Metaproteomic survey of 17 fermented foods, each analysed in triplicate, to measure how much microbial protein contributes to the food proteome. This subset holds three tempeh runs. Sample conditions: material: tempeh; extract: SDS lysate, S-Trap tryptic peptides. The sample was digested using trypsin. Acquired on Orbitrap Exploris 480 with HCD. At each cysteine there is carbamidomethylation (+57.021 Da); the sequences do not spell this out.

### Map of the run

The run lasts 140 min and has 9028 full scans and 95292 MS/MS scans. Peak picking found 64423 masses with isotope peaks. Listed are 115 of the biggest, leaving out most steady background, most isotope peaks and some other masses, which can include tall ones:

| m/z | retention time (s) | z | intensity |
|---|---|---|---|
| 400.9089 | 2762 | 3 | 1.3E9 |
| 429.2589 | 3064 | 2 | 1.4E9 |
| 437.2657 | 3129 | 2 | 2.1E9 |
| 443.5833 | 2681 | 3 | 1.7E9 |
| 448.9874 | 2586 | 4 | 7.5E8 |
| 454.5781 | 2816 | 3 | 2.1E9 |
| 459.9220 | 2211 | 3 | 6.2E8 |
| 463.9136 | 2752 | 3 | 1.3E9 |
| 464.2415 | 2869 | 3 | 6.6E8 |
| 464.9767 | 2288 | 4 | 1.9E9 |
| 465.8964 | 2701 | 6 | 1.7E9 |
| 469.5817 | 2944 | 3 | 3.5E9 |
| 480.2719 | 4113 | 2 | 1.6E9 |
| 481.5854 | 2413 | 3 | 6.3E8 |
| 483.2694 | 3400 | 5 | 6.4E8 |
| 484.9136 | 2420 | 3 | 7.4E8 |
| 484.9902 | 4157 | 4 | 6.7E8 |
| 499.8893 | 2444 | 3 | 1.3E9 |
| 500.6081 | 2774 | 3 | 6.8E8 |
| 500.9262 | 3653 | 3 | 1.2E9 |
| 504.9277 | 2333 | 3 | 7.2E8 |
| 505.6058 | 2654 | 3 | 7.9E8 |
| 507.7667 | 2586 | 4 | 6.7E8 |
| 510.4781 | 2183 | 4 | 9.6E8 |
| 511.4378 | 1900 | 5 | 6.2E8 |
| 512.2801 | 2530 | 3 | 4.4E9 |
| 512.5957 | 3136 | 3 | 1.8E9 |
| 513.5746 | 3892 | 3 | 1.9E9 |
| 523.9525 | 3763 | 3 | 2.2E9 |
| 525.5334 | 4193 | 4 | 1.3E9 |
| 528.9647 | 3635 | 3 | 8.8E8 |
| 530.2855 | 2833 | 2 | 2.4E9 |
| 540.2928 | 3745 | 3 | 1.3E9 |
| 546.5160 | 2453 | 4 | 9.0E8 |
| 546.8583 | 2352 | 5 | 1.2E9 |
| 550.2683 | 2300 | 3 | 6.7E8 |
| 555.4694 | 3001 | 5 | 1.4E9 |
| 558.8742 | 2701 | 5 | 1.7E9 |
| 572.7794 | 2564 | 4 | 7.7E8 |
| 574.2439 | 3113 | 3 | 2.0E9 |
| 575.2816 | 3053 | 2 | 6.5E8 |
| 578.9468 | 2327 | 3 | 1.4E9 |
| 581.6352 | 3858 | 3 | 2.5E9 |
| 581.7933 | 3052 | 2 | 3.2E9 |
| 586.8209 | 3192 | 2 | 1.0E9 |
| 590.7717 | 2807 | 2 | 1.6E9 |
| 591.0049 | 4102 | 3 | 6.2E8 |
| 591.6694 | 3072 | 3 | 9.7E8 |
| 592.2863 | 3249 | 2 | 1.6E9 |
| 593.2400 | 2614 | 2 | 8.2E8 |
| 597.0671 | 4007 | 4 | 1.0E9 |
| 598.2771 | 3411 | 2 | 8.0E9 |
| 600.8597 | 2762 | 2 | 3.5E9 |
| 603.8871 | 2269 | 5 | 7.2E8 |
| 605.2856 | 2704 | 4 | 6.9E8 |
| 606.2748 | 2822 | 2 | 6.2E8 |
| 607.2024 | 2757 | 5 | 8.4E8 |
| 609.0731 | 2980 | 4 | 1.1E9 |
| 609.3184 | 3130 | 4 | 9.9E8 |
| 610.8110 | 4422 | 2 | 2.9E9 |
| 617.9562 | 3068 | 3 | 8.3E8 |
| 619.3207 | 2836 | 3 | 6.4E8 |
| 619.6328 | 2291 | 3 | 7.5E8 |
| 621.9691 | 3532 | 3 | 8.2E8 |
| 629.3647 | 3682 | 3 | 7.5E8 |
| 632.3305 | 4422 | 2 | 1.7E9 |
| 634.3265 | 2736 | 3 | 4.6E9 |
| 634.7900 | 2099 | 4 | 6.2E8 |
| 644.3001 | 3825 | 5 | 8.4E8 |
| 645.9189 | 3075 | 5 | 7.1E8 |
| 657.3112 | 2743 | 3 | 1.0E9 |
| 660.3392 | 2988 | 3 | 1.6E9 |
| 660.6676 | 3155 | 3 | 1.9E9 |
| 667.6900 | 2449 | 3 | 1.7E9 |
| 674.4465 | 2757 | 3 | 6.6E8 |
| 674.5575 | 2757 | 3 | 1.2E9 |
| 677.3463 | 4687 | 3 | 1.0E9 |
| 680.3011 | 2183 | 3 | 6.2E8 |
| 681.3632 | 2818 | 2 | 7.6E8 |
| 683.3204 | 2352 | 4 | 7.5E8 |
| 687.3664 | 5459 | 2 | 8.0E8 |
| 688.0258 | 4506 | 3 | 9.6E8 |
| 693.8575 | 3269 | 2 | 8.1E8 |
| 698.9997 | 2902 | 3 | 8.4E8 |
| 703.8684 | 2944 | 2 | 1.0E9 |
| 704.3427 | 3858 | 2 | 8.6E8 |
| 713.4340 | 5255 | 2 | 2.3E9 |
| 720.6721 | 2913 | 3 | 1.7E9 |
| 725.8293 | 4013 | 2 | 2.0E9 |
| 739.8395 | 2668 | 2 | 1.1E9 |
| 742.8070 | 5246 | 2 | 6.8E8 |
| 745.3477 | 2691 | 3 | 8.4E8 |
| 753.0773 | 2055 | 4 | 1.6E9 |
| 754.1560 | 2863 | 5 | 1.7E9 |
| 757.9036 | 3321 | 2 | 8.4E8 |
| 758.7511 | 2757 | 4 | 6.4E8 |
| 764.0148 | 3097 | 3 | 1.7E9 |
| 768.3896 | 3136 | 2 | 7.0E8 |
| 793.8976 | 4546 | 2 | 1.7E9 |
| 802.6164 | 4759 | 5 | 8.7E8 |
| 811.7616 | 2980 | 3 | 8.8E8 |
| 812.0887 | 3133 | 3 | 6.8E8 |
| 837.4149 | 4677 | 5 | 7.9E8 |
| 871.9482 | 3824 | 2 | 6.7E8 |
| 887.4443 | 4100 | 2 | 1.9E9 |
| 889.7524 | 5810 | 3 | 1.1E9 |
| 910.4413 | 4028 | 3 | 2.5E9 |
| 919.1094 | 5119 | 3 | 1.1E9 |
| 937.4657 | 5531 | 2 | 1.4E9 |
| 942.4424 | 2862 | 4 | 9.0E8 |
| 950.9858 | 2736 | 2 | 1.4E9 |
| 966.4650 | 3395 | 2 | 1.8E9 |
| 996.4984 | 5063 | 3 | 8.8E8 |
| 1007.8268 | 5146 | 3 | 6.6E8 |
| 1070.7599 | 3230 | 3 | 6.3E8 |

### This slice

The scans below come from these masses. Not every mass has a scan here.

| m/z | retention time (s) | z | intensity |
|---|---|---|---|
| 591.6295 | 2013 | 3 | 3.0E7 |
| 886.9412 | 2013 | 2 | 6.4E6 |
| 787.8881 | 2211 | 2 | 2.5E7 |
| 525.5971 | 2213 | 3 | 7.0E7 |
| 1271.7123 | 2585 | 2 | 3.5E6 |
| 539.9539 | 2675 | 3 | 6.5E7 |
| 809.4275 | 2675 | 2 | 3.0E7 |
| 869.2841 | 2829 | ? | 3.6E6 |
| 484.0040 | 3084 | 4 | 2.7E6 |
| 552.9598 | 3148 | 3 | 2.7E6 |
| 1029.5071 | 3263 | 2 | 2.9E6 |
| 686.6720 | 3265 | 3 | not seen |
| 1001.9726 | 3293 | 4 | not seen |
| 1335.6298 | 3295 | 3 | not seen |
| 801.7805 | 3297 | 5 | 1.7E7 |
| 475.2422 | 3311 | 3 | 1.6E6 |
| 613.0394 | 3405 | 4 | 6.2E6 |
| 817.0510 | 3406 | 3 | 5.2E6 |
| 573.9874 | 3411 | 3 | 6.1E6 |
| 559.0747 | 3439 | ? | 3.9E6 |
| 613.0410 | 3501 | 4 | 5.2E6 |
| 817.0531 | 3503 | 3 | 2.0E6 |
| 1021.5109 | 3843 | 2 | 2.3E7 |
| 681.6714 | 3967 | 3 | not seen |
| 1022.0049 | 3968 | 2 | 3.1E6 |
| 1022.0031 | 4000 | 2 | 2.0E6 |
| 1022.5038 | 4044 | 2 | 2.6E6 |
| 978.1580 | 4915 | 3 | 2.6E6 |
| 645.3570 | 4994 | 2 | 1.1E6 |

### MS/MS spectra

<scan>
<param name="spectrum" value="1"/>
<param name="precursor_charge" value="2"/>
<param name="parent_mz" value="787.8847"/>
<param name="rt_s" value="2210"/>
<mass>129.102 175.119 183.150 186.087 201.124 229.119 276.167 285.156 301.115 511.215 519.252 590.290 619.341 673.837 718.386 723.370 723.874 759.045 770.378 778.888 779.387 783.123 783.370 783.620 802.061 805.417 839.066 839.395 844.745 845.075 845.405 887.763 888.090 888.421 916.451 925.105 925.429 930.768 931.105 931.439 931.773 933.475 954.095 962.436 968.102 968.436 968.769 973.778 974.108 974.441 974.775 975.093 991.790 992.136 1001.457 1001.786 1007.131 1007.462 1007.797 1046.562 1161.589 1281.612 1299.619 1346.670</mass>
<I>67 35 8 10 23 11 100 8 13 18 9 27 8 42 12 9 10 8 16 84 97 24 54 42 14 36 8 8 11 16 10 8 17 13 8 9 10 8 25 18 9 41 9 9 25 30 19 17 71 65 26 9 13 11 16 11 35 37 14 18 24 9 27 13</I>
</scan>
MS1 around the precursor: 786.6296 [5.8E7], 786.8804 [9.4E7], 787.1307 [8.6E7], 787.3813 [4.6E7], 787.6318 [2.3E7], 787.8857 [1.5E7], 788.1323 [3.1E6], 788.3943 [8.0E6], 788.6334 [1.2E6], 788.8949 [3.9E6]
Labelled peaks: 175.119: y1, 186.087: internal GQ, 201.124: a2, 229.119: b2, 276.167: y2, 285.156: internal VGQ, 301.115: internal GQD, 511.215: b5-H2O, 519.252: y4, 590.290: y5, 673.837: y12 2+, 718.386: y6, 723.370: y13 2+, 723.874: y13 2+ iso1, 778.888: precursor-H2O 2+, 779.387: precursor-NH3 2+, 805.417: y7, 839.395: b8-H2O, 916.451: y8-NH3, 933.475: y8, 1046.562: y9, 1161.589: y10, 1281.612: b12-H2O, 1299.619: b12, 1346.670: y12
Sequence: EVGQDIQSKAQDTR
Match probability: 0.90

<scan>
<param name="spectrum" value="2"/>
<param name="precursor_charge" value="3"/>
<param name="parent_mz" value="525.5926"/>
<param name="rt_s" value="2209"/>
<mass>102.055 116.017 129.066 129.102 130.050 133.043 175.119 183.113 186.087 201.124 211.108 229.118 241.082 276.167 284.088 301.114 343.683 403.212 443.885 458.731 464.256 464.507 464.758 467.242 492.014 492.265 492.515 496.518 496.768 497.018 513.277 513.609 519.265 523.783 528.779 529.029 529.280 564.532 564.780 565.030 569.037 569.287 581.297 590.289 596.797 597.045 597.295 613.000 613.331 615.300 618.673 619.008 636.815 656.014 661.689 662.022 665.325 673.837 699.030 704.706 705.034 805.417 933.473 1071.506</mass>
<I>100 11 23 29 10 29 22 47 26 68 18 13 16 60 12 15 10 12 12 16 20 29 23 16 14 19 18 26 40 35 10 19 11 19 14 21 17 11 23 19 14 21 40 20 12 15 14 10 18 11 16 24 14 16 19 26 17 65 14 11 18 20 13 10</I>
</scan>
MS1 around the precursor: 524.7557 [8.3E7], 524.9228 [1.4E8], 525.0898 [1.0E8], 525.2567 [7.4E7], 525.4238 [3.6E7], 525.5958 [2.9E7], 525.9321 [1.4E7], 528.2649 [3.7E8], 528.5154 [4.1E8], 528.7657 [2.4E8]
Same neutral mass as scan 1, in a different charge state and at about the same time. Recurring here: scan 1's b2, y1, y2, y5, y7, y8 and y12 2+.
Labelled peaks: 102.055: a1, 175.119: y1, 201.124: a2, 211.108: b2-H2O, 229.118: b2, 276.167: y2, 301.114: internal GQD, 403.212: y7 2+, 458.731: y8-NH3 2+, 467.242: y8 2+, 523.783: y9 2+, 581.297: y10 2+, 590.289: y5, 636.815: y11-NH3 2+, 665.325: y12-NH3 2+, 673.837: y12 2+, 805.417: y7, 933.473: y8
Sequence: EVGQDIQSKAQDTR
Match probability: 0.90

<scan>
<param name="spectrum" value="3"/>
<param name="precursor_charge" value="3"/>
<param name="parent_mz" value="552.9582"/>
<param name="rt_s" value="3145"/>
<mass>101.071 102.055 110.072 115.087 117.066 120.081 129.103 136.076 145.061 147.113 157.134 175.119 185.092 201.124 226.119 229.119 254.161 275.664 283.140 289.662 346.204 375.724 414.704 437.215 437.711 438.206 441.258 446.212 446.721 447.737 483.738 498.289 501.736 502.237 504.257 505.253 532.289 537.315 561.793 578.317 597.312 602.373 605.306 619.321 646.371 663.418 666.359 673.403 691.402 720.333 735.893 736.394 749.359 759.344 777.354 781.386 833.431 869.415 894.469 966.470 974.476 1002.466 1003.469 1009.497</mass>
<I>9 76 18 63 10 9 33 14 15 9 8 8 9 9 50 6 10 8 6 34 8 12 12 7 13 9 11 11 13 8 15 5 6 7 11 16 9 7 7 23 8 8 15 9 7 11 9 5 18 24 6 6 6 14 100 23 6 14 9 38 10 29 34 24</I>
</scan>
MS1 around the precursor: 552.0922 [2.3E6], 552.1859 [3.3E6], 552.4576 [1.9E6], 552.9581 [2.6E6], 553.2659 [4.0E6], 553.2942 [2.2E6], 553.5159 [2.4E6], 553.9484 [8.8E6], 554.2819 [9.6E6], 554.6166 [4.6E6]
Labelled peaks: 110.072: immonium H, 136.076: immonium Y, 175.119: y1, 254.161: y2-H2O, 289.662: b5 2+, 346.204: b6 2+, 441.258: b4, 483.738: y8 2+, 532.289: y4, 578.317: b5, 619.321: y5, 691.402: b6, 869.415: y7, 966.470: y8
Sequence: RNGLHLPSYSPYPR
Match probability: 0.99

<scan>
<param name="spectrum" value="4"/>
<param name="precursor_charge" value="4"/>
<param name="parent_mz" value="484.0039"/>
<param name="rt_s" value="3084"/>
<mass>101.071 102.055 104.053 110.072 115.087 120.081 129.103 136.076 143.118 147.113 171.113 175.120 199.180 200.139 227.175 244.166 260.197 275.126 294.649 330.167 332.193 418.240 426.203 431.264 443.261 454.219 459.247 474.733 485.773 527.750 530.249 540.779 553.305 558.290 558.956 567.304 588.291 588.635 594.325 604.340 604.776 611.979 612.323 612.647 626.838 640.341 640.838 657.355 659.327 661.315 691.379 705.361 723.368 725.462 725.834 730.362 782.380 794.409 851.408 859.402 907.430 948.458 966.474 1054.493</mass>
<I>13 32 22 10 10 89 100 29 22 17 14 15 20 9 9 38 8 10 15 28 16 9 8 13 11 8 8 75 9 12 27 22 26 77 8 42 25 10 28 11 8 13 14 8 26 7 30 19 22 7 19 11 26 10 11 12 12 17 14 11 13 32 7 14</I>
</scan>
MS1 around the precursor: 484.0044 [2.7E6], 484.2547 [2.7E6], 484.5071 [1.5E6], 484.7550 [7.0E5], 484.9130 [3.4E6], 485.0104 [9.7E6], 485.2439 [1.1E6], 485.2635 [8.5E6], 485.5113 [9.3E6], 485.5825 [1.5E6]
Labelled peaks: 102.055: immonium E, 104.053: immonium M, 143.118: a2, 171.113: b2, 175.120: y1, 418.240: y3, 426.203: y7 2+, 474.733: y8 2+, 530.249: y9-H2O 2+, 588.291: y15 3+, 604.340: y5, 604.776: y10 2+, 611.979: y16 3+, 661.315: y11 2+, 691.379: y6, 725.462: b7, 725.834: y12 2+, 782.380: y13 2+, 851.408: y7, 948.458: y8
Sequence: VAAKLELMEPCSSVKDR
Match probability: 0.99
Apparently also in the isolation window: HHLAEAAEYVGQK (3+), giving 147.113: y1, 275.126: b2, 332.193: y3, 431.264: y4, 459.247: b4, 594.325: y5, 659.327: b6, 723.368: y6, 730.362: b7, 794.409: y7, 859.402: b8

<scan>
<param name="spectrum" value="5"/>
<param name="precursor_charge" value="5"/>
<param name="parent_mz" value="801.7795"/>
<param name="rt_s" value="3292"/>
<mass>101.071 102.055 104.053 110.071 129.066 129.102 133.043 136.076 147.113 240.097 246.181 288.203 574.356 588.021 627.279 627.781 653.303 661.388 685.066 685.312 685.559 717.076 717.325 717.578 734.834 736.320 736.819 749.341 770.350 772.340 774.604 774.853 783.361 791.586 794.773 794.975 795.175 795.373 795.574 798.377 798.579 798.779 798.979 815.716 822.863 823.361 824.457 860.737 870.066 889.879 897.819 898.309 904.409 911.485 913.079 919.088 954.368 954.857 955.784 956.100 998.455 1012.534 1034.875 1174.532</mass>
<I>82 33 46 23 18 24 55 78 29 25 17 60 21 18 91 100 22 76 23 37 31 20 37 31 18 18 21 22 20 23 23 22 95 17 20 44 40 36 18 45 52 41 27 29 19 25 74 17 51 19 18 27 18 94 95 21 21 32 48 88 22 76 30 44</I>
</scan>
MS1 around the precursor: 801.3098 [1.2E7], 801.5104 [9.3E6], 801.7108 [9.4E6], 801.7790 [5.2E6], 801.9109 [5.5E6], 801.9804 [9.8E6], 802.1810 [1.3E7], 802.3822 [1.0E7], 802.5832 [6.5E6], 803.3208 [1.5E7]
Labelled peaks: 101.071: immonium Q, 102.055: immonium E, 110.071: immonium H, 129.102: y1-H2O, 136.076: immonium Y, 147.113: y1, 246.181: y2, 574.356: y5, 653.303: b10 2+, 661.388: y6, 734.834: b11 2+, 774.853: b12-NH3 2+, 783.361: b12 2+, 798.377: precursor-NH3 5+, 798.579: precursor-NH3 5+ iso1, 798.779: precursor-NH3 5+ iso2, 798.979: precursor-NH3 5+ iso3, 815.716: b19 3+, 824.457: y7, 870.066: b20 3+, 911.485: y8, 913.079: b21 3+, 998.455: b23 3+, 1012.534: y9, 1174.532: b18 2+
Sequence: [+42.0106]-AELHYQQQHQYPHRYPNDPYEQQTSYSTQVVK
Match probability: 0.90

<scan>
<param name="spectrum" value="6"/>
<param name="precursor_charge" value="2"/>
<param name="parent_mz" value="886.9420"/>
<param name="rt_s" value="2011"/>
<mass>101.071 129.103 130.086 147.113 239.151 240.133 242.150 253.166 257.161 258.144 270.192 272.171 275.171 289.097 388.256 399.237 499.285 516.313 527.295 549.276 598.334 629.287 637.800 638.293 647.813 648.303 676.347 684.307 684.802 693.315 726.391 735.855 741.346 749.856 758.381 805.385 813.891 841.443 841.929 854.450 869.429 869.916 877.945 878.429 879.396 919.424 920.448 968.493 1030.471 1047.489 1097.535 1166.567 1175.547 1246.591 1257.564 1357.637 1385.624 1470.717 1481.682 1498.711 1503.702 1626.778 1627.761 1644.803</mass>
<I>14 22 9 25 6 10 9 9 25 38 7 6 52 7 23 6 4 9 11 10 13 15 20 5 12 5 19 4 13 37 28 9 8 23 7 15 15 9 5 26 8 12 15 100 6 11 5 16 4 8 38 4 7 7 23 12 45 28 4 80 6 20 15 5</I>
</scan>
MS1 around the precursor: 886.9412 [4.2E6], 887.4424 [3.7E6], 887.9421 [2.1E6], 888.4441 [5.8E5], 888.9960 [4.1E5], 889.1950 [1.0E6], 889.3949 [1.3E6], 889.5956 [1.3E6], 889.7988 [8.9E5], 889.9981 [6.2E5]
Labelled peaks: 101.071: immonium Q, 129.103: y1-H2O, 130.086: y1-NH3, 147.113: y1, 242.150: internal QI, 253.166: b2-NH3, 257.161: y2-H2O, 258.144: y2-NH3, 270.192: b2, 275.171: y2, 289.097: internal CQ, 388.256: y3, 399.237: b3, 499.285: y4-NH3, 516.313: y4, 527.295: b4, 549.276: b9 2+, 598.334: b5, 629.287: b10 2+, 676.347: y5, 684.307: b11-H2O 2+, 684.802: b11-NH3 2+, 693.315: b11 2+, 726.391: b6, 741.346: b12-NH3 2+, 749.856: b12 2+, 805.385: y6, 813.891: b13 2+, 854.450: b7, 877.945: precursor-H2O 2+, 878.429: precursor-NH3 2+, 919.424: y7, 968.493: b8, 1030.471: y8-NH3, 1047.489: y8, 1097.535: b9, 1175.547: y9, 1246.591: y10, 1257.564: b10, 1357.637: y11-NH3, 1385.624: b11, 1470.717: a12, 1481.682: b12-NH3, 1498.711: b12, 1503.702: y12, 1626.778: b13
Sequence: LREQAQQNECQIQK
Match probability: 0.99

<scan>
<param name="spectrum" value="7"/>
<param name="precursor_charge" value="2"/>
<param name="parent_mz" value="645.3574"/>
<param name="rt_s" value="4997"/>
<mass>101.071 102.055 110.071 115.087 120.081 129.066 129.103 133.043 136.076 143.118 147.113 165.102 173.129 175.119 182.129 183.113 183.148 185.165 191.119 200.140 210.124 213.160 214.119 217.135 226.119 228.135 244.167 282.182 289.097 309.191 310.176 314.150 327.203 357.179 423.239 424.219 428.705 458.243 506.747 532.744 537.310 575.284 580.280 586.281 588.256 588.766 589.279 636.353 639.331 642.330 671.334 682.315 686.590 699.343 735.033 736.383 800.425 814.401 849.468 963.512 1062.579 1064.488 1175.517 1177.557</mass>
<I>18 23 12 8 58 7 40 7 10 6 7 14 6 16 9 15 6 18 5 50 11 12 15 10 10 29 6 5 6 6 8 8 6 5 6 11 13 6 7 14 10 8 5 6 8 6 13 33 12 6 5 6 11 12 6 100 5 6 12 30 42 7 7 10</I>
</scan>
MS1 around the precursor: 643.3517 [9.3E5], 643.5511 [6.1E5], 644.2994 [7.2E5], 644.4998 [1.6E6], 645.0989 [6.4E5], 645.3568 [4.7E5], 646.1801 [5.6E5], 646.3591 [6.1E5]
Labelled peaks: 101.071: a1, 120.081: immonium F, 175.119: y1, 200.140: a2, 210.124: b2-H2O, 214.119: internal VN, 228.135: b2, 309.191: b3-H2O, 310.176: b3-NH3, 327.203: b3, 423.239: b4-H2O, 424.219: b4-NH3, 636.353: precursor-H2O 2+, 639.331: y5, 736.383: y6, 849.468: y7, 963.512: y8, 1062.579: y9
Sequence: QVVNIPSFMVR
Match probability: 0.95

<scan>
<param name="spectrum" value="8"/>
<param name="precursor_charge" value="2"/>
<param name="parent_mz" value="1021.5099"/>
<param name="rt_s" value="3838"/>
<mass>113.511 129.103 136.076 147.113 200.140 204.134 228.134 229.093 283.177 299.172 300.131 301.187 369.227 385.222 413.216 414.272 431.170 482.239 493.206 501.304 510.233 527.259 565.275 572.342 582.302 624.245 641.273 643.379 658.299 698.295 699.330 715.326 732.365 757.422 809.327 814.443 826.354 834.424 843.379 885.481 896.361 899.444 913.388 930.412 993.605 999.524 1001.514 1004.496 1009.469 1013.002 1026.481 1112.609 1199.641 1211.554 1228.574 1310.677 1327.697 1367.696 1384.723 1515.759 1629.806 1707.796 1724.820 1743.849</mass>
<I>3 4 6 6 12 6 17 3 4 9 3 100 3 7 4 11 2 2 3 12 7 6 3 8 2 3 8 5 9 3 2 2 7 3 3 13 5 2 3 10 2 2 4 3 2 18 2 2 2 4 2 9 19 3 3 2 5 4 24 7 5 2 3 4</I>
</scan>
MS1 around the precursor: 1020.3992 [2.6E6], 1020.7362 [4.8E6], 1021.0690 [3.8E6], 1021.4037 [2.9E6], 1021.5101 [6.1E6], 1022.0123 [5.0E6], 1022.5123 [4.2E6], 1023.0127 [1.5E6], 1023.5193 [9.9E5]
Labelled peaks: 129.103: y1-H2O, 147.113: y1, 200.140: a2, 204.134: y2, 228.134: b2, 229.093: internal NN, 283.177: y3-H2O, 299.172: b3, 300.131: internal ANN, 301.187: y3, 385.222: a4, 413.216: b4, 414.272: y4, 431.170: internal ANNM, 501.304: y5, 510.233: b5-NH3, 527.259: b5, 572.342: y6, 641.273: b6-NH3, 643.379: y7, 658.299: b6, 698.295: b7-NH3, 715.326: b7, 757.422: y8, 814.443: y9, 826.354: b8-NH3, 843.379: b8, 885.481: y10, 913.388: b9-NH3, 930.412: b9, 999.524: y11, 1013.002: precursor-NH3 2+, 1112.609: y12, 1199.641: y13, 1211.554: b12-NH3, 1228.574: b12, 1310.677: y14-NH3, 1327.697: y14, 1367.696: y15-NH3, 1384.723: y15, 1515.759: y16, 1629.806: y17, 1724.820: b18-NH3, 1743.849: y18
Sequence: NLANNMGQSLNAGNAASLPGK
Match probability: 0.99

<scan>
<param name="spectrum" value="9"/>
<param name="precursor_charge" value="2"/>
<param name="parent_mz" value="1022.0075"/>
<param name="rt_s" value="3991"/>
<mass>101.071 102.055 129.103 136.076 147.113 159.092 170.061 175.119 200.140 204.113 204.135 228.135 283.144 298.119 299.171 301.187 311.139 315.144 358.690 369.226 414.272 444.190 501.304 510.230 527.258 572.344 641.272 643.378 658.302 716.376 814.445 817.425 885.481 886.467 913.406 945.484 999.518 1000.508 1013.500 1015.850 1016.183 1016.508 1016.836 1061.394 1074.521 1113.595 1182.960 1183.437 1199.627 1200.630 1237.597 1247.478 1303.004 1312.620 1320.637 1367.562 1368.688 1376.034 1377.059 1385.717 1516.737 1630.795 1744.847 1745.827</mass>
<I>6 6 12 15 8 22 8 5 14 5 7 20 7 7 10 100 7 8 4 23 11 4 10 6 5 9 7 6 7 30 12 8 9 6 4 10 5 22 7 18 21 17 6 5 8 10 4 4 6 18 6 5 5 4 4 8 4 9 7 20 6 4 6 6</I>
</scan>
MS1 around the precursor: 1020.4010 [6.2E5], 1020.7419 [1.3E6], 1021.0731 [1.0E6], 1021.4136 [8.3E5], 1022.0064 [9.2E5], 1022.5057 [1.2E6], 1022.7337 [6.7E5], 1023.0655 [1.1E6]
Relative to scan 8, this peptide measures about 1.00 Da heavier. Shared peaks include that scan's y2, y3, y4, y5, y6, y7, y9 and y10. Moved by the same mass: that scan's y11 to 1000.508, y12 to 1113.595, y13 to 1200.630, y15 to 1385.717, y16 to 1516.737.
Labelled peaks: 101.071: immonium Q, 129.103: y1-H2O, 147.113: y1, 200.140: a2, 204.135: y2, 228.135: b2, 299.171: b3, 301.187: y3, 414.272: y4, 501.304: y5, 510.230: b5-NH3, 527.258: b5, 572.344: y6, 641.272: b6-NH3, 643.378: y7, 658.302: b6, 814.445: y9, 885.481: y10, 1000.508: y11, 1013.500: precursor-NH3 2+, 1113.595: y12, 1200.630: y13, 1368.688: y15-NH3, 1385.717: y15, 1516.737: y16, 1630.795: y17, 1744.847: y18
Sequence: NLANNMGQSLN[+0.9840]AGNAASLPGK
Match probability: 0.95

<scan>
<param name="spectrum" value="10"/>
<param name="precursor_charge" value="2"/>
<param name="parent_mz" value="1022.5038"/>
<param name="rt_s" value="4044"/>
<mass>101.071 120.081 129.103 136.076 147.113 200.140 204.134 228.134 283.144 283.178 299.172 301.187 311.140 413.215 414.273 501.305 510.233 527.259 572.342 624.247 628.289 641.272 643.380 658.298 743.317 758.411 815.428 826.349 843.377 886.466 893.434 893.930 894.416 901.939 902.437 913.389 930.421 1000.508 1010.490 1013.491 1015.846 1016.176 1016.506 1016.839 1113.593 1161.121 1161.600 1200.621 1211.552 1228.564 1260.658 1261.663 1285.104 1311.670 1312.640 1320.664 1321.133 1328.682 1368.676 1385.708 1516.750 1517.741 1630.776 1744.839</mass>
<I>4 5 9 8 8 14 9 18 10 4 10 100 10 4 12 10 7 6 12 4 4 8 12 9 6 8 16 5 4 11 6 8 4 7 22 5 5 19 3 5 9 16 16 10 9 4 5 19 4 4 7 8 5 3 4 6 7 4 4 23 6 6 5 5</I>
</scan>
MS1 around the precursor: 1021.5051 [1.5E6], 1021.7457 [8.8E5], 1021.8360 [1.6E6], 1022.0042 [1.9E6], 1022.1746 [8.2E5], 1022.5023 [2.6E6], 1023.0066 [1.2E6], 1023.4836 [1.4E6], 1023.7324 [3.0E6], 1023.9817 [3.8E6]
Labelled peaks: 101.071: immonium Q, 129.103: y1-H2O, 147.113: y1, 200.140: a2, 204.134: y2, 228.134: b2, 283.178: y3-H2O, 299.172: b3, 301.187: y3, 413.215: b4, 414.273: y4, 501.305: y5, 510.233: b5-NH3, 527.259: b5, 572.342: y6, 641.272: b6-NH3, 643.380: y7, 658.298: b6, 758.411: y8, 815.428: y9, 826.349: b8-NH3, 843.377: b8, 886.466: y10, 913.389: b9-NH3, 930.421: b9, 1000.508: y11, 1013.491: precursor-NH3 2+, 1113.593: y12, 1200.621: y13, 1211.552: b12-NH3, 1328.682: y14, 1368.676: y15-NH3, 1385.708: y15, 1516.750: y16, 1517.741: y16 iso1, 1630.776: y17, 1744.839: y18
Sequence: NLANNMGQSLNAGN[+0.9840]AASLPGK picked at isotope +1
Match probability: 0.90

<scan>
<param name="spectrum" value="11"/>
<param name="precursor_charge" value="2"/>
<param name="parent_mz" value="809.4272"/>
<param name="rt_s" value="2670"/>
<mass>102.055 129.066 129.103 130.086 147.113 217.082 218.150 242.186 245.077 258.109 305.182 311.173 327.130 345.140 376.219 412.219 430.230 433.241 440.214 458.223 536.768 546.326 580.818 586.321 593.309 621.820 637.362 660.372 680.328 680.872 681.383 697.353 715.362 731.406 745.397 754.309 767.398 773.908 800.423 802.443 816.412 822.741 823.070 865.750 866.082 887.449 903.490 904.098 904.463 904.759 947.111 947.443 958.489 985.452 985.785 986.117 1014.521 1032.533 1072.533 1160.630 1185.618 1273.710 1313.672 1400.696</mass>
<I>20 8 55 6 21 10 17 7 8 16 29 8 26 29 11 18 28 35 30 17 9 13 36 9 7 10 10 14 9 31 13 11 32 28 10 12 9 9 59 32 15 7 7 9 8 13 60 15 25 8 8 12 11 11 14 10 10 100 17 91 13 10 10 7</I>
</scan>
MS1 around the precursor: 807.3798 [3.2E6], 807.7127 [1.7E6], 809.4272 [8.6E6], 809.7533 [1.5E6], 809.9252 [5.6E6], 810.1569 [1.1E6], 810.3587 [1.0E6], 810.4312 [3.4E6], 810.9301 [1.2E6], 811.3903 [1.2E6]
Labelled peaks: 102.055: immonium E, 129.066: b2, 129.103: y1-H2O, 130.086: y1-NH3, 147.113: y1, 217.082: internal ES, 218.150: y2, 242.186: internal IK, 258.109: b3, 305.182: y3, 327.130: b4-H2O, 345.140: b4, 376.219: y4, 430.230: a5, 433.241: y5, 440.214: b5-H2O, 458.223: b5, 536.768: b11 2+, 546.326: y6, 580.818: y12 2+, 586.321: b6, 593.309: b12 2+, 621.820: b13 2+, 637.362: y13 2+, 660.372: y7, 680.872: y14 2+, 697.353: b7-H2O, 715.362: b7, 731.406: y8, 745.397: y15 2+, 773.908: y16 2+, 800.423: precursor-H2O 2+, 802.443: y9, 816.412: b8, 887.449: b9, 903.490: y10, 958.489: b10, 1014.521: y11-H2O, 1032.533: y11, 1072.533: b11, 1160.630: y12, 1185.618: b12, 1273.710: y13, 1313.672: b14, 1400.696: b15
Sequence: AGESIKETAANIGASAK
Match probability: 0.99

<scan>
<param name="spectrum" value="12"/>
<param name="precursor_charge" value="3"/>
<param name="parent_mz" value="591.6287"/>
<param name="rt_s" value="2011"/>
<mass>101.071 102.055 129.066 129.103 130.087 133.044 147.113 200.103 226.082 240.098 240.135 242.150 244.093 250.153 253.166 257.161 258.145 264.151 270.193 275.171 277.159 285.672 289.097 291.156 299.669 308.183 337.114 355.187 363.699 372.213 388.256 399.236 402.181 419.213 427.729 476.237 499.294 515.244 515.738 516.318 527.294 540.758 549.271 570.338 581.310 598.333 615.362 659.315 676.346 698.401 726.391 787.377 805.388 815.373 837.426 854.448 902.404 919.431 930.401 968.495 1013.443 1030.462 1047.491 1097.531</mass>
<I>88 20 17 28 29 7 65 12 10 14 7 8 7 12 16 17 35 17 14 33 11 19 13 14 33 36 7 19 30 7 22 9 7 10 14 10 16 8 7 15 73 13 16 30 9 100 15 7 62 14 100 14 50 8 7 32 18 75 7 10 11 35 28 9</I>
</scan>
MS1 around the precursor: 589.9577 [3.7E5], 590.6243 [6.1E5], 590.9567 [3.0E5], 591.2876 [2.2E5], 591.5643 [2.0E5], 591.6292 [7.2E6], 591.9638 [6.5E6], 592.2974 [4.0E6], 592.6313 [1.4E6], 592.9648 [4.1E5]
The same neutral mass as scan 6, in a different charge state and at about the same time. The peaks in common include that scan's y1, y2, y3, y4, y5, y6, y7 and y8.
Labelled peaks: 101.071: immonium Q, 102.055: immonium E, 129.103: y1-H2O, 130.087: y1-NH3, 133.044: immonium C(cam), 147.113: y1, 200.103: internal QA, 226.082: internal NE-H2O, 242.150: internal QI, 244.093: internal NE, 253.166: b2-NH3, 257.161: y2-H2O, 258.145: y2-NH3, 264.151: b4 2+, 270.193: b2, 275.171: y2, 289.097: internal CQ, 291.156: b5-NH3 2+, 299.669: b5 2+, 355.187: b6-NH3 2+, 363.699: b6 2+, 388.256: y3, 399.236: b3, 402.181: internal CQI, 419.213: b7-NH3 2+, 427.729: b7 2+, 476.237: b8-NH3 2+, 499.294: y4-NH3, 515.244: y8-H2O 2+, 515.738: y8-NH3 2+, 516.318: y4, 527.294: b4, 540.758: b9-NH3 2+, 549.271: b9 2+, 570.338: a5, 581.310: b5-NH3, 598.333: b5, 659.315: y5-NH3, 676.346: y5, 698.401: a6, 726.391: b6, 787.377: y6-H2O, 805.388: y6, 837.426: b7-NH3, 854.448: b7, 902.404: y7-NH3, 919.431: y7, 968.495: b8, 1030.462: y8-NH3, 1047.491: y8, 1097.531: b9
Sequence: LREQAQQNECQIQK
Match probability: 0.99

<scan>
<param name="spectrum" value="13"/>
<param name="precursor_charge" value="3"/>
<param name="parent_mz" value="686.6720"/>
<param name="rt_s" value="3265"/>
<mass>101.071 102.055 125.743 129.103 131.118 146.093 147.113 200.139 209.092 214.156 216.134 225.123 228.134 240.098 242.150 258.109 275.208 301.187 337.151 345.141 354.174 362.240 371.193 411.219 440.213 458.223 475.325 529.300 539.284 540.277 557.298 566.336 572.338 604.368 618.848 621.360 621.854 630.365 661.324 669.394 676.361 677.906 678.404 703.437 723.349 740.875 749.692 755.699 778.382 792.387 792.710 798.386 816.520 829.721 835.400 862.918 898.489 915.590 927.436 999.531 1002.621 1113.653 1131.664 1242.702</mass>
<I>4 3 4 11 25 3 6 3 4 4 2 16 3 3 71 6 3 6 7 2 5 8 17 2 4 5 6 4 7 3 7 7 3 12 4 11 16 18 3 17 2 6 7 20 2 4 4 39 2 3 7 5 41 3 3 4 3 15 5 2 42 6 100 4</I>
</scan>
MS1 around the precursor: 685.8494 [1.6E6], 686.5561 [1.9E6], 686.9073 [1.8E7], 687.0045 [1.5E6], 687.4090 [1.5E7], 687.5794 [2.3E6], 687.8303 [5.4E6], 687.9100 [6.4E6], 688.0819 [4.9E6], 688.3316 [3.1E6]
Against scan 8, this peptide measures about 15.99 Da heavier. The peaks in common include scan 8's b2, y1, y3, y6 and y11.
Labelled peaks: 101.071: immonium Q, 129.103: y1-H2O, 147.113: y1, 200.139: a2, 228.134: b2, 242.150: y5-H2O 2+, 301.187: y3, 572.338: y6, 999.531: y11
Sequence: NLANNM[+15.9949]GQSLNAGNAASLPGK
Match probability: 0.90
Apparently also in the isolation window: LQESVIVEISKK (2+), giving 275.208: y2, 362.240: y3, 371.193: b3, 458.223: b4, 475.325: y4, 604.368: y5, 703.437: y6, 816.520: y7, 898.489: b8, 915.590: y8, 1002.621: y9, 1131.664: y10

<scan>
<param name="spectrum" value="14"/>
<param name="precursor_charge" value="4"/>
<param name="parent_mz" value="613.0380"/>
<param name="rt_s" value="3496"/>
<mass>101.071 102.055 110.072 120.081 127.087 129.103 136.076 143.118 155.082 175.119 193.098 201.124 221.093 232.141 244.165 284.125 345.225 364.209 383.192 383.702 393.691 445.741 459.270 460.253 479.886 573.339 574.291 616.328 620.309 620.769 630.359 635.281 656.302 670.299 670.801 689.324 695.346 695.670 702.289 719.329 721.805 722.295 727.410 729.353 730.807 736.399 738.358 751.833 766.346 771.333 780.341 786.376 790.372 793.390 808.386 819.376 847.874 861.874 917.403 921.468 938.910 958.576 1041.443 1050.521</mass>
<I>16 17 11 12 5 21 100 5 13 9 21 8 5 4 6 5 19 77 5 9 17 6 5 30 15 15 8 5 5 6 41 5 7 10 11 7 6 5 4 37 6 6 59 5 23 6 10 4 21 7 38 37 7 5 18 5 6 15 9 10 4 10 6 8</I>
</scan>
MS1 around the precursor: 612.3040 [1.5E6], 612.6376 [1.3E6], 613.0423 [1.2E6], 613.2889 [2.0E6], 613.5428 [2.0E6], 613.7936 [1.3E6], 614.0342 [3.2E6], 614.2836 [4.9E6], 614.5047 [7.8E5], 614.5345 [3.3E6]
Labelled peaks: 101.071: immonium Q, 110.072: immonium H, 127.087: internal PG-CO, 136.076: immonium Y, 155.082: internal PG, 175.119: y1, 193.098: a2, 221.093: b2, 232.141: y2, 345.225: y3, 364.209: y7 2+, 383.192: internal PGID, 445.741: y8 2+, 460.253: y4, 573.339: y5, 630.359: y6, 721.805: b14-H2O 2+, 722.295: b14-NH3 2+, 727.410: y7, 730.807: b14 2+, 771.333: b15-H2O 2+, 780.341: b15 2+, 861.874: b16 2+, 938.910: b18 2+
Sequence: GYDGDTNKQHDATGVYPGIDIGR
Match probability: 0.99
Apparently also in the isolation window: EVIHDVDIQPDDAAAAR (3+), giving 459.270: y5, 574.291: y6, 689.324: y7, 786.376: y8, 808.386: b7, 921.468: b8

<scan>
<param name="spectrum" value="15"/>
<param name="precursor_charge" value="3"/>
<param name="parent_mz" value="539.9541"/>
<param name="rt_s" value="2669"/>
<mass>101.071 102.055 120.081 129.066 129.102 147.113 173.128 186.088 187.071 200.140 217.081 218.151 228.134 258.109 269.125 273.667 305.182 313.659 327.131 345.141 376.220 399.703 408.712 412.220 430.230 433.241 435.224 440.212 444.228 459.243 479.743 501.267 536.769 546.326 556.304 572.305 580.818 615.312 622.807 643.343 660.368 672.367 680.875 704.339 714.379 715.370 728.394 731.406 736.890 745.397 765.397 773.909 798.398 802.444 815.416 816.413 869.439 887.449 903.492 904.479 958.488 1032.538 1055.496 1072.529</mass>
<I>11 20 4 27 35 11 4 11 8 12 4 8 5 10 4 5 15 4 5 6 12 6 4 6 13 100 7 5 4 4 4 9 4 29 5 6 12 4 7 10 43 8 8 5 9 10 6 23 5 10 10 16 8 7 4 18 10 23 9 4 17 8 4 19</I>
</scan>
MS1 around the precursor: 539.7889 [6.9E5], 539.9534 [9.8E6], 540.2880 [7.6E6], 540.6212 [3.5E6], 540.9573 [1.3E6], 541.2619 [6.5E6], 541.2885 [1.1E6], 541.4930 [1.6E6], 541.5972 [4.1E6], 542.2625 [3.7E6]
Same neutral mass as scan 11, at another charge and at about the same time. Shared peaks include that scan's y8, y9, y10, y11, y12 2+, y14 2+, y15 2+ and y16 2+.
Labelled peaks: 101.071: a2, 102.055: immonium E, 129.066: b2, 129.102: y1-H2O, 147.113: y1, 186.088: internal AN, 187.071: internal GE, 200.140: y2-H2O, 217.081: internal ES, 218.151: y2, 228.134: internal NI, 258.109: b3, 273.667: y6 2+, 305.182: y3, 327.131: b4-H2O, 345.141: b4, 376.220: y4, 399.703: b8-H2O 2+, 408.712: b8 2+, 430.230: internal KETA, 433.241: y5, 435.224: b9-H2O 2+, 440.212: b5-H2O, 444.228: b9 2+, 479.743: b10 2+, 536.769: b11 2+, 546.326: y6, 572.305: y12-NH3 2+, 580.818: y12 2+, 643.343: y7-NH3, 660.368: y7, 672.367: y14-NH3 2+, 680.875: y14 2+, 714.379: y8-NH3, 715.370: b7, 731.406: y8, 736.890: y15-NH3 2+, 745.397: y15 2+, 765.397: y16-NH3 2+, 773.909: y16 2+, 798.398: b8-H2O, 802.444: y9, 816.413: b8, 869.439: b9-H2O, 887.449: b9, 903.492: y10, 958.488: b10, 1032.538: y11, 1055.496: b11-NH3, 1072.529: b11
Sequence: AGESIKETAANIGASAK
Match probability: 0.99

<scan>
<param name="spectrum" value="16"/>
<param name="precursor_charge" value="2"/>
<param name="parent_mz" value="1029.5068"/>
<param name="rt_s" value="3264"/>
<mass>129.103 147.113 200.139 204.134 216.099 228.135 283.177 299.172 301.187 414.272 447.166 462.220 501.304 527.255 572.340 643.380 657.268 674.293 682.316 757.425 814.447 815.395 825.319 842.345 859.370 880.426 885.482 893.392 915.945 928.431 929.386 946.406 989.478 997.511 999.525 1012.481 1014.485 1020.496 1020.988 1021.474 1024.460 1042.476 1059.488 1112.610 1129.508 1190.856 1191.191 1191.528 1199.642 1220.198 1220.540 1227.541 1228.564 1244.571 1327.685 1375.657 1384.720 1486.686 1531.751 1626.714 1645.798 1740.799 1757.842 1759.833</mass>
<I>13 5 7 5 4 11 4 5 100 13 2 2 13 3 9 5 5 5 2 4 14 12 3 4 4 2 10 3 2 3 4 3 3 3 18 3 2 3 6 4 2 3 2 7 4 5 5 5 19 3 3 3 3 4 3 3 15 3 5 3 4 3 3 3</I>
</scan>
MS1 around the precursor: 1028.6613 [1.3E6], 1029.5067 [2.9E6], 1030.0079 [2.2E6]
The same neutral mass as scan 13, at another charge and at about the same time. Shared peaks include scan 13's b2, y1, y3, y6 and y11.
Labelled peaks: 129.103: y1-H2O, 147.113: y1, 200.139: a2, 204.134: y2, 216.099: internal QS, 228.135: b2, 283.177: y3-H2O, 299.172: b3, 301.187: y3, 414.272: y4, 447.166: internal ANNM[+15.9949], 501.304: y5, 527.255: b5, 572.340: y6, 643.380: y7, 657.268: b6-NH3, 674.293: b6, 757.425: y8, 814.447: y9, 842.345: b8-NH3, 859.370: b8, 880.426: y18 2+, 885.482: y10, 915.945: y19 2+, 929.386: b9-NH3, 946.406: b9, 997.511: precursor-CH4SO 2+, 999.525: y11, 1020.496: precursor-H2O 2+, 1020.988: precursor-NH3 2+, 1042.476: b10-NH3, 1059.488: b10, 1112.610: y12, 1199.642: y13, 1227.541: b12-NH3, 1244.571: b12, 1327.685: y14, 1384.720: y15, 1486.686: b15, 1531.751: y16, 1626.714: b17-H2O, 1645.798: y17, 1740.799: b18-NH3, 1757.842: b18, 1759.833: y18
Sequence: NLANNM[+15.9949]GQSLNAGNAASLPGK
Match probability: 0.99

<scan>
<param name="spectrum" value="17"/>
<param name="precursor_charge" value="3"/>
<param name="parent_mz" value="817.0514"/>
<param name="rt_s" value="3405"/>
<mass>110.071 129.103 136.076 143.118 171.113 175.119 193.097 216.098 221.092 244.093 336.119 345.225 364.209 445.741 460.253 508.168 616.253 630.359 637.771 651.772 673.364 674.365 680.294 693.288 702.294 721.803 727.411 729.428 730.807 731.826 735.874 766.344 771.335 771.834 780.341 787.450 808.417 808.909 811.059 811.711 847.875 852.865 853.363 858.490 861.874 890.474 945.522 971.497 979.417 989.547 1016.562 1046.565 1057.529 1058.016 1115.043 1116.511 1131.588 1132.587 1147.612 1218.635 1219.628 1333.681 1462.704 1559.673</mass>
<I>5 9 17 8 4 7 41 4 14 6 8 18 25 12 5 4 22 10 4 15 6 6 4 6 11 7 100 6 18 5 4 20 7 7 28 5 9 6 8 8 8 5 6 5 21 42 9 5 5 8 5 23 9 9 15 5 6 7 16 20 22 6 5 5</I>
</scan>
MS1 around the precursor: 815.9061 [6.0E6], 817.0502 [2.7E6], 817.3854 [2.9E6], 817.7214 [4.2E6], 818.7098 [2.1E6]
Same neutral mass as scan 14, in a different charge state, but 2 min earlier. Shared peaks include scan 14's b16 2+, y1, y3, y4, y6, y7, y7 2+ and y8 2+.
Labelled peaks: 110.071: immonium H, 136.076: immonium Y, 143.118: internal GI-CO, 171.113: internal GI, 175.119: y1, 193.097: a2, 216.098: internal TN, 221.092: b2, 336.119: b3, 345.225: y3, 364.209: y7 2+, 445.741: y8 2+, 460.253: y4, 508.168: b5, 616.253: b11 2+, 630.359: y6, 651.772: b12 2+, 693.288: b13-H2O 2+, 702.294: b13 2+, 721.803: b14-H2O 2+, 727.411: y7, 730.807: b14 2+, 735.874: y14 2+, 771.335: b15-H2O 2+, 771.834: b15-NH3 2+, 780.341: b15 2+, 852.865: b16-H2O 2+, 853.363: b16-NH3 2+, 861.874: b16 2+, 890.474: y8, 971.497: y18 2+, 979.417: b9, 989.547: y9, 1046.565: y10, 1147.612: y11, 1333.681: y13, 1559.673: b15
Sequence: GYDGDTNKQHDATGVYPGIDIGR
Match probability: 0.99

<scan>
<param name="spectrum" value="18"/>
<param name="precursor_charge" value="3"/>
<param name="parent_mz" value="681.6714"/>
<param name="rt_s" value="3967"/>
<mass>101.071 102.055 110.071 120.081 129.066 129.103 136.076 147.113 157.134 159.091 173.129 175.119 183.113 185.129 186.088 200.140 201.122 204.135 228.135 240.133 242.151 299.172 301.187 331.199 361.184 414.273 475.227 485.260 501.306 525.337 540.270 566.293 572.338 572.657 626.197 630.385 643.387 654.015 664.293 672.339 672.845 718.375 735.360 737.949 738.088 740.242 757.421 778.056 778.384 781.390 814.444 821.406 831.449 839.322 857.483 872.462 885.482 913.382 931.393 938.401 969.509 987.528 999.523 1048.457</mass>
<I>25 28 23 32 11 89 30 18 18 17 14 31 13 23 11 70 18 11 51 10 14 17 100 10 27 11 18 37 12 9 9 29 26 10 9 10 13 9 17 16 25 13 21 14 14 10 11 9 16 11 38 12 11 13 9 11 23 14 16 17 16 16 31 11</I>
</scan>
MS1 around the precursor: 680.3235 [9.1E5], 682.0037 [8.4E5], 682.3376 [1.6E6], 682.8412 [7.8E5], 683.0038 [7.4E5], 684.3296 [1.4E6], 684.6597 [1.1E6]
Labelled peaks: 101.071: immonium Q, 129.103: y1-H2O, 147.113: y1, 200.140: a2, 204.135: y2, 228.135: b2, 242.151: y5-H2O 2+, 299.172: b3, 301.187: y3, 414.273: y4, 501.306: y5, 572.338: y6, 757.421: y8, 814.444: y9, 885.482: y10, 913.382: b9-H2O, 931.393: b9, 999.523: y11
Sequence: NLAN[+0.9840]NMGQSLNAGNAASLPGK
Match probability: 0.45
Other candidates: NLANN[+0.9840]MGQSLNAGNAASLPGK - 0.40; NLANNMGQ[+0.9840]SLNAGNAASLPGK - 0.10
Positional isomers that this scan does not fully resolve.

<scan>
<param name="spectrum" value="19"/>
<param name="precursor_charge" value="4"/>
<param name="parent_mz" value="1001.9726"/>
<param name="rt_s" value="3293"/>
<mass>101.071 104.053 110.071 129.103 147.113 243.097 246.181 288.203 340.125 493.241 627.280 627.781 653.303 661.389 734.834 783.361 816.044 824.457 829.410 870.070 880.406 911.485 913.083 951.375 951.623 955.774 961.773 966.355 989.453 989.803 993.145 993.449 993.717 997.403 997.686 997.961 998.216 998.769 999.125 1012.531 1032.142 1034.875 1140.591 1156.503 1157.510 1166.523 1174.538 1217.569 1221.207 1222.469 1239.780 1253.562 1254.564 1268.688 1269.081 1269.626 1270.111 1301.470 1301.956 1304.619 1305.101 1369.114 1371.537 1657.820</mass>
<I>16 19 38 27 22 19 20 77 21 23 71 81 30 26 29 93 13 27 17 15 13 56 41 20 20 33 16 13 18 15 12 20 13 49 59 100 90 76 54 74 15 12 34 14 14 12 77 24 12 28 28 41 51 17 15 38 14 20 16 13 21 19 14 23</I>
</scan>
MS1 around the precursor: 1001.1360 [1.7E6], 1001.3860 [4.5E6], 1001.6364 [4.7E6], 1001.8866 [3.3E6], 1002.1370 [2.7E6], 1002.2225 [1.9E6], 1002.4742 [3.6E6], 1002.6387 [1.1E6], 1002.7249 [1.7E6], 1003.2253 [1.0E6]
Same neutral mass as scan 5, at another charge and at about the same time. Shared peaks include that scan's b20 3+, b21 3+, y1, y2, y6, y7, y8 and y9.
Labelled peaks: 101.071: immonium Q, 110.071: immonium H, 129.103: y1-H2O, 147.113: y1, 243.097: b2, 246.181: y2, 493.241: b4, 653.303: b10 2+, 661.389: y6, 734.834: b11 2+, 783.361: b12 2+, 824.457: y7, 829.410: y14 2+, 870.070: b20 3+, 911.485: y8, 913.083: b21 3+, 955.774: b22 3+, 1012.531: y9, 1032.142: b24 3+, 1140.591: y10, 1174.538: b18 2+, 1369.114: b21 2+, 1657.820: y14
Sequence: [+42.0106]-AELHYQQQHQYPHRYPNDPYEQQTSYSTQVVK
Match probability: 0.90

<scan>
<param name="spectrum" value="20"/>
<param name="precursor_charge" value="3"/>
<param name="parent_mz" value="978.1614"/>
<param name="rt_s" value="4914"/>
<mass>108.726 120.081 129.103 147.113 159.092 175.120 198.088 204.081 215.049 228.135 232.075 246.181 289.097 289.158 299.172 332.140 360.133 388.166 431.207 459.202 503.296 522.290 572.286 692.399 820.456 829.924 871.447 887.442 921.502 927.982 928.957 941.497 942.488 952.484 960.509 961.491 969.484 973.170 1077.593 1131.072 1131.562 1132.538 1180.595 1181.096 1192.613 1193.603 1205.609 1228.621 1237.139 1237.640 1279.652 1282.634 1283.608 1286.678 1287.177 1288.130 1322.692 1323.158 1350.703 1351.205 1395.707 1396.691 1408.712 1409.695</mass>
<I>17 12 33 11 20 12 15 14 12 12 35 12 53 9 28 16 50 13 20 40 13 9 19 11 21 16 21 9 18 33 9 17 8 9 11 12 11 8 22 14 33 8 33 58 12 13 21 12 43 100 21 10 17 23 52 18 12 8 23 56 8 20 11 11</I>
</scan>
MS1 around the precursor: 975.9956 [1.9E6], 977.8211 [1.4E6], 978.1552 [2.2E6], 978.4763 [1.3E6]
Labelled peaks: 120.081: immonium F, 129.103: y1-H2O, 147.113: y1, 204.081: a2, 228.135: internal GAV, 232.075: b2, 246.181: y2, 289.097: b3, 299.172: internal GAGL, 332.140: a4, 360.133: b4, 388.166: internal CGAV, 431.207: a5, 459.202: b5, 522.290: y4, 572.286: b6, 692.399: y6, 820.456: y8, 921.502: y9, 941.497: b9, 960.509: y10-H2O, 961.491: y10-NH3, 1077.593: y11, 1131.072: y21 2+, 1180.595: y22 2+, 1181.096: y22 2+ iso1, 1192.613: y12, 1228.621: y23-NH3 2+, 1237.139: y23 2+, 1237.640: y23 2+ iso1, 1279.652: y13, 1282.634: b12, 1286.678: y24 2+, 1287.177: y24 2+ iso1, 1350.703: y26 2+, 1351.205: y26 2+ iso1, 1395.707: b13, 1408.712: y14
Sequence: ACGAVIVNRPDELQESDVGTGAGLFEVK picked at isotope +1
Match probability: 0.85

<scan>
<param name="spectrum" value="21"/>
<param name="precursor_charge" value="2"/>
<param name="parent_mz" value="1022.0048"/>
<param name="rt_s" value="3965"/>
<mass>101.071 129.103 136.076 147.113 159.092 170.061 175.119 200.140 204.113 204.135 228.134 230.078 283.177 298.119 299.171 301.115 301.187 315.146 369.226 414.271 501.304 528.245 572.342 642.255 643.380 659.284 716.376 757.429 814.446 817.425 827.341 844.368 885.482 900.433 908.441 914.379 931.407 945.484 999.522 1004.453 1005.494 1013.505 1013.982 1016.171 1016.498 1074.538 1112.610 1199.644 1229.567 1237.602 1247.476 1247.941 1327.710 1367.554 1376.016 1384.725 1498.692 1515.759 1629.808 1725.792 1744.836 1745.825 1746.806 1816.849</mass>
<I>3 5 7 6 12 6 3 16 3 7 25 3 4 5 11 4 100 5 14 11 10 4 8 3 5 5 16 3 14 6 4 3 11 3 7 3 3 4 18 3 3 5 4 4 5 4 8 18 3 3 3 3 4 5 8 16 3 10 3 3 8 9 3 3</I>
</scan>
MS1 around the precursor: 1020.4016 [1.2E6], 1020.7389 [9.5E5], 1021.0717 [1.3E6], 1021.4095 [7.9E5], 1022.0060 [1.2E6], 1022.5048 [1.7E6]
Same precursor as scan 9 and at about the same time. A modification may sit on another residue here, which would move the fragments between the two sites. Shared peaks include scan 9's y3, y4, y5, y6, y7, y9, y10 and y18.
Labelled peaks: 101.071: immonium Q, 129.103: y1-H2O, 147.113: y1, 200.140: a2, 204.135: y2, 228.134: b2, 230.078: internal N[+0.9840]N, 283.177: y3-H2O, 299.171: b3, 301.115: internal AN[+0.9840]N, 301.187: y3, 414.271: y4, 501.304: y5, 528.245: b5, 572.342: y6, 642.255: b6-NH3, 643.380: y7, 659.284: b6, 757.429: y8, 814.446: y9, 827.341: b8-NH3, 844.368: b8, 885.482: y10, 908.441: y19 2+, 914.379: b9-NH3, 931.407: b9, 999.522: y11, 1112.610: y12, 1199.644: y13, 1229.567: b12, 1327.710: y14, 1384.725: y15, 1515.759: y16, 1629.808: y17, 1725.792: b18-NH3, 1744.836: y18, 1745.825: y18 iso1
Sequence: NLAN[+0.9840]NMGQSLNAGNAASLPGK
Match probability: 0.90
Other candidates: NLANN[+0.9840]MGQSLNAGNAASLPGK - 0.05
Positional isomers that this scan does not fully resolve.

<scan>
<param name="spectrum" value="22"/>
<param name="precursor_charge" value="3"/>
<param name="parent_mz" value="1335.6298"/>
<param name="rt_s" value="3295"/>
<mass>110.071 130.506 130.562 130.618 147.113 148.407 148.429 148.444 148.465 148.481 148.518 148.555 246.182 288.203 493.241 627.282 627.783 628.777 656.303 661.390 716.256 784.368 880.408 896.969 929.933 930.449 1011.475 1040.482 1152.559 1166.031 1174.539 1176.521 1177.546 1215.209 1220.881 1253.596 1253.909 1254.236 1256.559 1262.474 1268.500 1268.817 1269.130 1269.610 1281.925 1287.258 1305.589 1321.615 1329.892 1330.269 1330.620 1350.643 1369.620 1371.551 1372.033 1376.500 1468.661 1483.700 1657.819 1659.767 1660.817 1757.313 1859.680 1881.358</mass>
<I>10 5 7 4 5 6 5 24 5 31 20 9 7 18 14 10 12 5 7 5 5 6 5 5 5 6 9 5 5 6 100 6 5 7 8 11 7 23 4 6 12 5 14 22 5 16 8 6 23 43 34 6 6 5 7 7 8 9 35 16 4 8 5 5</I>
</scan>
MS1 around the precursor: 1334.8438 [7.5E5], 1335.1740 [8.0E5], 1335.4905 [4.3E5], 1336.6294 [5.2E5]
Same neutral mass as scan 19, at another charge and at about the same time. The peaks in common include that scan's b4, b18 2+, y1, y2, y6 and y14.
Labelled peaks: 110.071: immonium H, 147.113: y1, 246.182: y2, 493.241: b4, 656.303: b5, 661.390: y6, 784.368: b6, 929.933: b14 2+, 1011.475: b15 2+, 1040.482: b8, 1166.031: b18-NH3 2+, 1174.539: b18 2+, 1177.546: b9, 1305.589: b10, 1350.643: y22 2+, 1468.661: b11, 1657.819: y14
Sequence: [+42.0106]-AELHYQQQHQYPHRYPNDPYEQQTSYSTQVVK
Match probability: 0.90

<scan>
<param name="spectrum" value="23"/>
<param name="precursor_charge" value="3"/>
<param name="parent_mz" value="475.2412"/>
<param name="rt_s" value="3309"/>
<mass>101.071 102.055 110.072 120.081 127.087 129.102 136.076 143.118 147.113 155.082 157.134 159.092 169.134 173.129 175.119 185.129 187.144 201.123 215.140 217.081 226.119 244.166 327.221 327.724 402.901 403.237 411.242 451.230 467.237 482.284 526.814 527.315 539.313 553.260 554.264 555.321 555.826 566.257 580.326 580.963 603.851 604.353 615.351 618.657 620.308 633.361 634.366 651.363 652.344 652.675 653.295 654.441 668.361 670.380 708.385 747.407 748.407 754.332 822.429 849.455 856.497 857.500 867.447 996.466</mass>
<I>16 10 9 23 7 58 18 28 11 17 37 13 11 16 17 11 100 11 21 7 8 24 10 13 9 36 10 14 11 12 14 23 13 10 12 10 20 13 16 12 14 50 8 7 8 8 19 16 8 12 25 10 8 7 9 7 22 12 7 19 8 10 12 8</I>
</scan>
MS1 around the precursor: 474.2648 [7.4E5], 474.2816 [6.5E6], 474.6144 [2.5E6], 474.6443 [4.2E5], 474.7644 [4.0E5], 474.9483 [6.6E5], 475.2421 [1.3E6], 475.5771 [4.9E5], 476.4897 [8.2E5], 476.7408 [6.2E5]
Labelled peaks: 102.055: immonium E, 120.081: immonium F, 157.134: a2, 175.119: y1, 185.129: b2, 226.119: y3 2+, 451.230: y3, 554.264: y9-NH3 2+, 566.257: y4, 620.308: y10 2+, 653.295: y5, 670.380: b6, 754.332: y6, 996.466: y8
Sequence: ALDKELTSDFER
Match probability: 0.99

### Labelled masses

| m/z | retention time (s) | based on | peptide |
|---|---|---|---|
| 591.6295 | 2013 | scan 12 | LREQAQQNECQIQK |
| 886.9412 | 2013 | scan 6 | LREQAQQNECQIQK |
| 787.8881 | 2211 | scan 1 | EVGQDIQSKAQDTR |
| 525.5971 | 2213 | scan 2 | EVGQDIQSKAQDTR |
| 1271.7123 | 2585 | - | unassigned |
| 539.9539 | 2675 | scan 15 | AGESIKETAANIGASAK |
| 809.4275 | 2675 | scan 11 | AGESIKETAANIGASAK |
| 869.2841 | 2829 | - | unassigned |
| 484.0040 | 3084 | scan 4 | VAAKLELMEPCSSVKDR |
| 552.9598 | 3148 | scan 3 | RNGLHLPSYSPYPR |
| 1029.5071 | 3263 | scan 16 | NLANNM[+15.9949]GQSLNAGNAASLPGK |
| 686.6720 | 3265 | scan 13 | NLANNM[+15.9949]GQSLNAGNAASLPGK |
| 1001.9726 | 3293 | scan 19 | [+42.0106]-AELHYQQQHQYPHRYPNDPYEQQTSYSTQVVK |
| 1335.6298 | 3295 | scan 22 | [+42.0106]-AELHYQQQHQYPHRYPNDPYEQQTSYSTQVVK |
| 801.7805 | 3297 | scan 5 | [+42.0106]-AELHYQQQHQYPHRYPNDPYEQQTSYSTQVVK |
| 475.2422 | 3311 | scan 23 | ALDKELTSDFER |
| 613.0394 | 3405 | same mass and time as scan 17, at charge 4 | GYDGDTNKQHDATGVYPGIDIGR |
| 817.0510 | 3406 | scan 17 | GYDGDTNKQHDATGVYPGIDIGR |
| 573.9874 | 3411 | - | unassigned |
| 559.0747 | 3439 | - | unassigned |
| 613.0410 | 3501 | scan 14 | GYDGDTNKQHDATGVYPGIDIGR |
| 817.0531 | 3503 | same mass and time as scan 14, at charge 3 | GYDGDTNKQHDATGVYPGIDIGR |
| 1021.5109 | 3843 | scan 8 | NLANNMGQSLNAGNAASLPGK |
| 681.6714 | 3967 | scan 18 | NLAN[+0.9840]NMGQSLNAGNAASLPGK (site uncertain) |
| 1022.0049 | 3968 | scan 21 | NLAN[+0.9840]NMGQSLNAGNAASLPGK (site uncertain) |
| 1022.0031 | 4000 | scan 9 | NLANNMGQSLN[+0.9840]AGNAASLPGK |
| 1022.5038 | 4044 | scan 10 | NLANNMGQSLNAGN[+0.9840]AASLPGK picked at isotope +1 |
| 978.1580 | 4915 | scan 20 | ACGAVIVNRPDELQESDVGTGAGLFEVK picked at isotope +1 |
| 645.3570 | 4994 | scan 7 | QVVNIPSFMVR |